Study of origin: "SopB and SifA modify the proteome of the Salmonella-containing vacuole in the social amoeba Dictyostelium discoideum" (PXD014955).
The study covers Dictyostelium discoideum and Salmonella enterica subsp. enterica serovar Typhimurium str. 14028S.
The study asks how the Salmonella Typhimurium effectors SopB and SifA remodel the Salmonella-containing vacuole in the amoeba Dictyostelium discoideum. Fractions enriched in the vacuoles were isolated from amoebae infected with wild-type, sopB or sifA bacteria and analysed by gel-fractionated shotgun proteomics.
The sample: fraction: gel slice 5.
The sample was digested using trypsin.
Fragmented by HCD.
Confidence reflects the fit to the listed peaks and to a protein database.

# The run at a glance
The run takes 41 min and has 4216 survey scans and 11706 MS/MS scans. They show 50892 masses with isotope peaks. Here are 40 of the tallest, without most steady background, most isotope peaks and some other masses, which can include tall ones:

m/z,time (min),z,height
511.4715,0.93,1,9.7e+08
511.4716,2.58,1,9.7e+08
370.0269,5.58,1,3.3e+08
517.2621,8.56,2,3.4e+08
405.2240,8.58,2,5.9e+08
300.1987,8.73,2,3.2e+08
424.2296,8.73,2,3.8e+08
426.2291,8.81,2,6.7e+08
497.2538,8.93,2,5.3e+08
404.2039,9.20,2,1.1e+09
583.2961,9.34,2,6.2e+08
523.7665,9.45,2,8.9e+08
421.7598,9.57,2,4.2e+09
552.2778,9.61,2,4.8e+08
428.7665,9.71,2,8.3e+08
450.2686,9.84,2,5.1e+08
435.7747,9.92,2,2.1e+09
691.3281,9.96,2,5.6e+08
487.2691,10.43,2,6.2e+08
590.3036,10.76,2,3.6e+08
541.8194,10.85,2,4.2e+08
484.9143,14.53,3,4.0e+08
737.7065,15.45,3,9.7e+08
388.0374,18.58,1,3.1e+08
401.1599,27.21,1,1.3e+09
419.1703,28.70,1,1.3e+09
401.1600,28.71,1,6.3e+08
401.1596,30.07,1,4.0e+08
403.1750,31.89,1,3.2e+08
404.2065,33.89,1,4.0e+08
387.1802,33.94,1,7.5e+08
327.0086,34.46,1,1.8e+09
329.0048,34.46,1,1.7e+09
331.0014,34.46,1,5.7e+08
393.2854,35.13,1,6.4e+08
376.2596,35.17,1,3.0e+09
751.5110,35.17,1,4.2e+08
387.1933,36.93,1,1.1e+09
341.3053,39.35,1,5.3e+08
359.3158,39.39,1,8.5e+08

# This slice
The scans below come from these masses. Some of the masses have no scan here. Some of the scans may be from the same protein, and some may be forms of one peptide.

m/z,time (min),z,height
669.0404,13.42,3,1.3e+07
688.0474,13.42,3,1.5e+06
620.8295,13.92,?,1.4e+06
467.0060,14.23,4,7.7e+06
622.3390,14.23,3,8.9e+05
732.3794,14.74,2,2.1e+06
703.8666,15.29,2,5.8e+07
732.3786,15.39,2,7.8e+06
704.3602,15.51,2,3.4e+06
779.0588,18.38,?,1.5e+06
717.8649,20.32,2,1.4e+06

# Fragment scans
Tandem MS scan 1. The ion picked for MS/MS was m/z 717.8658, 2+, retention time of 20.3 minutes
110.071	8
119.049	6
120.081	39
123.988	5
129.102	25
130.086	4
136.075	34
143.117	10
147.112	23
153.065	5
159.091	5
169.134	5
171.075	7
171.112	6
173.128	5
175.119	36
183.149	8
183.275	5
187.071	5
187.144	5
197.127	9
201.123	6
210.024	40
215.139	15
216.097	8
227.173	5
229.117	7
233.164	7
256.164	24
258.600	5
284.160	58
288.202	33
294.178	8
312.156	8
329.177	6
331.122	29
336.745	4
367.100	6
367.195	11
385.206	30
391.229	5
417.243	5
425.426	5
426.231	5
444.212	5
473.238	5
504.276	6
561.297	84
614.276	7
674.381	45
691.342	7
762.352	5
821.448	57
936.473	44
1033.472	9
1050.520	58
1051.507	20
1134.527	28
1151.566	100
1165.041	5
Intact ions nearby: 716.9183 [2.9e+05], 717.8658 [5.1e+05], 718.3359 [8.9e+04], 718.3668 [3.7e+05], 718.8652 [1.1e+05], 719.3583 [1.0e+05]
Assigned peaks:
175.119 y1 +R
288.202 y2 +L
417.243 y3 +E
504.276 y4 +S
561.297 y5 +G
674.381 y6 +I
821.448 y7 +F
936.473 y8 +D
1050.520 y9 +N
1151.566 y10 +T
171.075 b2 +[Formyl]-AA
284.160 b3 +I
385.206 b4 +T
614.276 b6 +ND
329.177 y6-NH3^2+
153.065 b2-H2O
367.195 b4-H2O
256.164 a3
143.117 internal IG-CO
171.112 internal IG
187.144 internal IT-CO
197.127 internal IT-H2O
215.139 internal IT
216.097 internal TN
331.122 internal TND
120.081 imm(F)
What it could be:
- [Formyl]-AAITNDFIGSELR (90%)

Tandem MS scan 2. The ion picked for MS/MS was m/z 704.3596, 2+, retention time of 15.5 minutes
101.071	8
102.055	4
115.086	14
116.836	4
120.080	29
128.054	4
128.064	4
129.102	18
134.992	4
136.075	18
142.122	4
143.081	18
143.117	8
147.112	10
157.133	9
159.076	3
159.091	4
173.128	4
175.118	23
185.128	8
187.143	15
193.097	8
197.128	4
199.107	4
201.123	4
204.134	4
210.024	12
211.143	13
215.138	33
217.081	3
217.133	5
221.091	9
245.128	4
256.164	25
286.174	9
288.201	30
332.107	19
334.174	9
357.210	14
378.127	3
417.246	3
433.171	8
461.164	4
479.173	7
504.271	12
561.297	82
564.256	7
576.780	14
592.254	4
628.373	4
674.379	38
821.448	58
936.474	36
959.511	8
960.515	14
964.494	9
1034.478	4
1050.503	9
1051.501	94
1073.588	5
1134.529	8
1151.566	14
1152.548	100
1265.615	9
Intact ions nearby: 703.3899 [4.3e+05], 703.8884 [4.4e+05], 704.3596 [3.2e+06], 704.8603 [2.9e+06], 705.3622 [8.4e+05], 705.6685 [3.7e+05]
Against scan 1, the neutral mass is about 27.01 Da lighter. Recurring here: that scan's y1, y2, y3, y4, y5, y6, y7 and y8.
Assigned peaks:
175.118 y1 +R
288.201 y2 +L
417.246 y3 +E
504.271 y4 +S
561.297 y5 +G
674.379 y6 +I
821.448 y7 +F
936.474 y8 +D
1051.501 y9 +N[Deamidated]
1152.548 y10 +T
576.780 y10^2+
143.081 b2 +AA
256.164 b3 +I
357.210 b4 +T
1034.478 y9-NH3
1134.529 y10-H2O
115.086 a2
157.133 internal AI-CO
185.128 internal AI
187.143 internal IT-CO
197.128 internal IT-H2O
215.138 internal IT
217.081 internal TN[Deamidated]
286.174 internal AIT
332.107 internal TN[Deamidated]D
378.127 internal N[Deamidated]DF
479.173 internal TN[Deamidated]DF
102.055 imm(E)
120.080 imm(F)
What it could be:
- AAITN[Deamidated]DFIGSELR (99%)

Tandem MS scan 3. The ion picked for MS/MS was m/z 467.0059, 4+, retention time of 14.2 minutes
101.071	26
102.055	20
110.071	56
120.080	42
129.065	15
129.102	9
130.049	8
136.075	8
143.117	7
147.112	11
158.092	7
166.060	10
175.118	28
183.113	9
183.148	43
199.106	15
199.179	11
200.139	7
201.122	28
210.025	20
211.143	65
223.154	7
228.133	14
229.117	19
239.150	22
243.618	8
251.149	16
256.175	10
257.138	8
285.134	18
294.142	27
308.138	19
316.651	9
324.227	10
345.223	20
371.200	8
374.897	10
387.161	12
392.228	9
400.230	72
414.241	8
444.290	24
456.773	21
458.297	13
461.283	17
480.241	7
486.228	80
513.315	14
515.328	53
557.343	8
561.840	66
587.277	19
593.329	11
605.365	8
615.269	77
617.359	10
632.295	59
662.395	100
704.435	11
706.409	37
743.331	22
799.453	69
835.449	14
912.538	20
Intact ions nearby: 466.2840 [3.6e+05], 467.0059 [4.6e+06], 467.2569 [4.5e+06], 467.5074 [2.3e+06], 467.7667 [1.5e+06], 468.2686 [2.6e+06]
Assigned peaks:
175.118 y1 +R
345.223 y3 +AV
444.290 y4 +V
515.328 y5 +A
662.395 y6 +F
799.453 y7 +H
400.230 y7^2+
912.538 y8 +I
456.773 y8^2+
513.315 y9^2+ +L
561.840 y10^2+ +P
374.897 y10^3+
256.175 b2 +VR
371.200 b3 +D
486.228 b4 +D
243.618 b4^2+
615.269 b5 +E
308.138 b5^2+
743.331 b6 +Q
158.092 y1-NH3
617.359 y11-NH3^2+
239.150 b2-NH3
120.080 b2-NH3^2+
587.277 a5
183.148 internal PL-CO
211.143 internal PL
223.154 internal IH-CO
251.149 internal IH
257.138 internal HF-CO
285.134 internal HF
324.227 internal PLI
387.161 internal RDD
461.283 internal PLIH
101.071 imm(Q)
102.055 imm(E)
110.071 imm(H)
What it could be:
- VRDDEQPLIHFAVAVR (99%)

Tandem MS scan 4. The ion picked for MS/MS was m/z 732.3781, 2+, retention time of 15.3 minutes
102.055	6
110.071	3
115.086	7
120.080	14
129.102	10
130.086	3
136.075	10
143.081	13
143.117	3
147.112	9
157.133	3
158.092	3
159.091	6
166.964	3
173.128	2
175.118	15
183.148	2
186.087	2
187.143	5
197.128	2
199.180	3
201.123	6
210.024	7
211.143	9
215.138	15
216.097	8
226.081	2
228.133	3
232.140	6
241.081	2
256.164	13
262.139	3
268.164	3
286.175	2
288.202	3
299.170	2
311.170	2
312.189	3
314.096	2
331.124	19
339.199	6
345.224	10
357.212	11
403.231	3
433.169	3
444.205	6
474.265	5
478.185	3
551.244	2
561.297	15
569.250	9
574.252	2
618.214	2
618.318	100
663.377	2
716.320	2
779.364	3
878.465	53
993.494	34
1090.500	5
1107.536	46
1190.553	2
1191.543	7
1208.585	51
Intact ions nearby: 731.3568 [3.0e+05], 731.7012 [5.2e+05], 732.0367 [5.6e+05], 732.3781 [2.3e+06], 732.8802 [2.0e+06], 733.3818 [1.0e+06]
Compared with scan 2, the neutral mass is about 56.04 Da heavier. Shared peaks include scan 2's b2, b3, b4, y1 and y2. Moved by the same mass: that scan's y9 to 1107.536, y10 to 1208.585.
Assigned peaks:
175.118 y1 +R
288.202 y2 +L
474.265 y3 +E[Carbamidomethyl]
561.297 y4 +S
618.318 y5 +G
878.465 y7 +FI
993.494 y8 +D
1107.536 y9 +N
1208.585 y10 +T
143.081 b2 +AA
256.164 b3 +I
357.212 b4 +T
158.092 y1-NH3
339.199 b4-H2O
569.250 b6-NH3
716.320 b7-NH3
115.086 a2
187.143 internal IT-CO
197.128 internal IT-H2O
215.138 internal IT
216.097 internal TN
268.164 internal AIT-H2O
286.175 internal AIT
331.124 internal TND
444.205 internal ITND
120.080 imm(F)
What it could be:
- AAITNDFIGSE[Carbamidomethyl]LR (70%)

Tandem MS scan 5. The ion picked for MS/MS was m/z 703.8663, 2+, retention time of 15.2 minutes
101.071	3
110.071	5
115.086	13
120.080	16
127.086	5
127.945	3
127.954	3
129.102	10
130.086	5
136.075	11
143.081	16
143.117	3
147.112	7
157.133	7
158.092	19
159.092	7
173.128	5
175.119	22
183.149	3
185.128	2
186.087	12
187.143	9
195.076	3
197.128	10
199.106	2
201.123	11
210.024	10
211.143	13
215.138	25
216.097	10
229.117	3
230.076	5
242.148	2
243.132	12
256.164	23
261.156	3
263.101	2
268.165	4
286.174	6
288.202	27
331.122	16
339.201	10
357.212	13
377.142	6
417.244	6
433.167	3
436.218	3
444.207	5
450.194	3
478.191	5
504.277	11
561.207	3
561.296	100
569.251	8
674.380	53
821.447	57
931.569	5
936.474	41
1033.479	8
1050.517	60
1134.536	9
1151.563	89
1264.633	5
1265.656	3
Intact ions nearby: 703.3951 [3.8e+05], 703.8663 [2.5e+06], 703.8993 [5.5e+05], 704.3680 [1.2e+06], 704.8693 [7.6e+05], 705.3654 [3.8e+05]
Relative to scan 2, the neutral mass is about 0.99 Da lighter. Shared peaks include scan 2's y1, y2, y3, y4, y5, y6, y7 and y8. Moved by the same mass: scan 2's y9 to 1050.517, y10 to 1151.563.
Assigned peaks:
175.119 y1 +R
288.202 y2 +L
417.244 y3 +E
504.277 y4 +S
561.296 y5 +G
674.380 y6 +I
821.447 y7 +F
936.474 y8 +D
1050.517 y9 +N
1151.563 y10 +T
143.081 b2 +AA
256.164 b3 +I
357.212 b4 +T
158.092 y1-NH3
1134.536 y10-NH3
339.201 b4-H2O
569.251 b6-NH3
115.086 a2
157.133 internal AI-CO
185.128 internal AI
187.143 internal IT-CO
197.128 internal IT-H2O
215.138 internal IT
216.097 internal TN
230.076 internal ND
243.132 internal EL
263.101 internal DF
268.165 internal AIT-H2O
286.174 internal AIT
331.122 internal TND
377.142 internal NDF
444.207 internal ITND
478.191 internal TNDF
120.080 imm(F)
What it could be:
- AAITNDFIGSELR (99%)

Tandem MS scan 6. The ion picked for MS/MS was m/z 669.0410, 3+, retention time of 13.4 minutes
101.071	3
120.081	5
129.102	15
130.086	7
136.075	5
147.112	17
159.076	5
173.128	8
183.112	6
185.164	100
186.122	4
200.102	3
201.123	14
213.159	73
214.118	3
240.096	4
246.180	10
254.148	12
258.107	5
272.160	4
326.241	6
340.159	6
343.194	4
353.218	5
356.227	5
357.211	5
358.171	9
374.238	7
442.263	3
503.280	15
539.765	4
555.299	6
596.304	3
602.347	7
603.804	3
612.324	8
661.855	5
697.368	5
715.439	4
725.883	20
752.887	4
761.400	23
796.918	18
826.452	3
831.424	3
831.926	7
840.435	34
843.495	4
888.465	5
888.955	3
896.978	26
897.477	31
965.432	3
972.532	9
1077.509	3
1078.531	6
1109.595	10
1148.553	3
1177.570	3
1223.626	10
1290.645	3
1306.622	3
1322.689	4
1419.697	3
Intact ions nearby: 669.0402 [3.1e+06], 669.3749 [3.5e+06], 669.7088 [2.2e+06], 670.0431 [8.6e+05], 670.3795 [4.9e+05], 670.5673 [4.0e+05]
Assigned peaks:
147.112 y1 +K
246.180 y2 +V
374.238 y3 +Q
503.280 y4 +E
602.347 y5 +V
715.439 y6 +L
843.495 y7 +Q
972.532 y8 +E
1109.595 y9 +H
555.299 y9^2+
1223.626 y10 +N
612.324 y10^2+
1322.689 y11 +V
661.855 y11^2+
697.368 y12^2+ +A
725.883 y13^2+ +G
761.400 y14^2+ +A
796.918 y15^2+ +A
840.435 y16^2+ +S
896.978 y17^2+ +I
213.159 b2 +LV
326.241 b3 +I
129.102 y1-H2O
130.086 y1-NH3
356.227 y3-H2O
357.211 y3-NH3
603.804 y10-NH3^2+
752.887 y14-NH3^2+
831.424 y16-H2O^2+
831.926 y16-NH3^2+
888.465 y17-NH3^2+
185.164 a2
159.076 internal SA
173.128 internal IS-CO
183.112 internal IS-H2O
186.122 internal VN-CO
200.102 internal AAG
201.123 internal IS
214.118 internal VN
240.096 internal EQ-H2O
254.148 internal ISA-H2O
258.107 internal EQ
272.160 internal ISA
343.194 internal ISAA
101.071 imm(Q)
897.477 y17^2+ isotope
What it could be:
- LVISAAGAVNHEQLVEQVK (99%)

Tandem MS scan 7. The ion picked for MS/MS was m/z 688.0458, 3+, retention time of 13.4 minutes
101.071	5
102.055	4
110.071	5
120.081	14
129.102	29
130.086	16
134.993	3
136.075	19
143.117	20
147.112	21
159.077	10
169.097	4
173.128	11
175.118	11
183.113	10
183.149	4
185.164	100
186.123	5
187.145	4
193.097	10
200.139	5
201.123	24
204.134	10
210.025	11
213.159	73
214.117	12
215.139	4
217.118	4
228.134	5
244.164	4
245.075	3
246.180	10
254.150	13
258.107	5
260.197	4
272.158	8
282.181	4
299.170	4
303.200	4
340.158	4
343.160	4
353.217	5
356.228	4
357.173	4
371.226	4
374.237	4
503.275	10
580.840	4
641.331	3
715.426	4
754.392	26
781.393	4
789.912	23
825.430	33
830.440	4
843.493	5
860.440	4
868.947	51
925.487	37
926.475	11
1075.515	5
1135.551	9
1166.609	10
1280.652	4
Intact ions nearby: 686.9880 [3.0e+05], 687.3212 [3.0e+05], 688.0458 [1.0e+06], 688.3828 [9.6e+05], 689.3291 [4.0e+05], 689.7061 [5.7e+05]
Assigned peaks:
147.112 y1 +K
246.180 y2 +V
374.237 y3 +Q
503.275 y4 +E
715.426 y6 +LV
843.493 y7 +Q
1166.609 y9 +H[Carbamidomethyl]E
1280.652 y10 +N
754.392 y13^2+ +GAV
789.912 y14^2+ +A
825.430 y15^2+ +A
868.947 y16^2+ +S
925.487 y17^2+ +I
213.159 b2 +LV
129.102 y1-H2O
130.086 y1-NH3
356.228 y3-H2O
781.393 y14-NH3^2+
860.440 y16-NH3^2+
185.164 a2
159.077 internal SA
173.128 internal IS-CO
183.113 internal IS-H2O
186.123 internal VN-CO
200.139 internal QV-CO
201.123 internal IS
214.117 internal VN
228.134 internal QV
254.150 internal ISA-H2O
258.107 internal EQ
272.158 internal ISA
299.170 internal AGAV
357.173 internal VEQ
371.226 internal VISA
101.071 imm(Q)
102.055 imm(E)
110.071 imm(H)
What it could be:
- LVISAAGAVNH[Carbamidomethyl]EQLVEQVK (45%)
- LVISAAGAVNHE[Carbamidomethyl]QLVEQVK (30%)

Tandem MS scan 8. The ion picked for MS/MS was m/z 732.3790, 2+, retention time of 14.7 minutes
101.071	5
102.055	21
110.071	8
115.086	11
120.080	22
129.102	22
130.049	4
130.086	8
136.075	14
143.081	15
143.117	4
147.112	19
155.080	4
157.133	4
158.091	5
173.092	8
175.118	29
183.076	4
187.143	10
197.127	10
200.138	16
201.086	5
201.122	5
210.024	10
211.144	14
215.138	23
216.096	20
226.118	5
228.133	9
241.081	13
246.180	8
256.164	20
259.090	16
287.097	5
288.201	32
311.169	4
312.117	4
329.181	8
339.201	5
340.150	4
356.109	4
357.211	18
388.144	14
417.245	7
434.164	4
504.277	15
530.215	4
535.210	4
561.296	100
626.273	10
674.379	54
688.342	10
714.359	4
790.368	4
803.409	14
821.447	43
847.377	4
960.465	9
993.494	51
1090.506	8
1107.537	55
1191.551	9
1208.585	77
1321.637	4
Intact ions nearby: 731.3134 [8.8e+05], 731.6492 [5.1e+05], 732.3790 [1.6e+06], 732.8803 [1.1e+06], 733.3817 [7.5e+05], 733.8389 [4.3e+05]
Against scan 5, this peptide measures about 57.03 Da heavier. Shared peaks include scan 5's b4, y1, y2, y3, y4, y5, y6 and y7. Moved by the same mass: that scan's y8 to 993.494, y9 to 1107.537, y10 to 1208.585.
Assigned peaks:
175.118 y1 +R
288.201 y2 +L
417.245 y3 +E
504.277 y4 +S
561.296 y5 +G
674.379 y6 +I
821.447 y7 +F
993.494 y8 +D[Carbamidomethyl]
1107.537 y9 +N
1208.585 y10 +T
143.081 b2 +AA
256.164 b3 +I
357.211 b4 +T
790.368 b7 +ND[Carbamidomethyl]F
960.465 b9 +IG
158.091 y1-NH3
329.181 y6-NH3^2+
1090.506 y9-NH3
1191.551 y10-NH3
688.342 y12-NH3^2+
339.201 b4-H2O
626.273 b6-NH3
115.086 a2
187.143 internal IT-CO
197.127 internal IT-H2O
215.138 internal IT
216.096 internal TN
287.097 internal ND[Carbamidomethyl]
388.144 internal TND[Carbamidomethyl]
434.164 internal ND[Carbamidomethyl]F
535.210 internal TND[Carbamidomethyl]F
102.055 imm(E)
120.080 imm(F)
What it could be:
- AAITND[Carbamidomethyl]FIGSELR (90%)

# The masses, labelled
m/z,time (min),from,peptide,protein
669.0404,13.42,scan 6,LVISAAGAVNHEQLVEQVK,mppB
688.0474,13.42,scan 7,LVISAAGAVNH[Carbamidomethyl]EQLVEQVK (only a guess),"mppB, if the peptide is right"
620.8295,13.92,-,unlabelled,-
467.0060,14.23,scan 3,VRDDEQPLIHFAVAVR,mppB
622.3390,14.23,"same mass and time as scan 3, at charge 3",VRDDEQPLIHFAVAVR,mppB
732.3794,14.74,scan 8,AAITND[Carbamidomethyl]FIGSELR,mppB
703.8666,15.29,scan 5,AAITNDFIGSELR,mppB
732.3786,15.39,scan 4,AAITNDFIGSE[Carbamidomethyl]LR (uncertain),"mppB, if the peptide is right"
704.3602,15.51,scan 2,AAITN[Deamidated]DFIGSELR,mppB
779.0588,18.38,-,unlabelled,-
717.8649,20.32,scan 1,[Formyl]-AAITNDFIGSELR,mppB

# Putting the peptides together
- Scans 1, 2, 3, 5, 6 and 8: 3 peptides of Mitochondrial-processing peptidase subunit beta (mppB, Q4W6B5). These scans cover residues 217-235 and 253-281 of its 469 residues. Scans 4 and 7 may belong here too.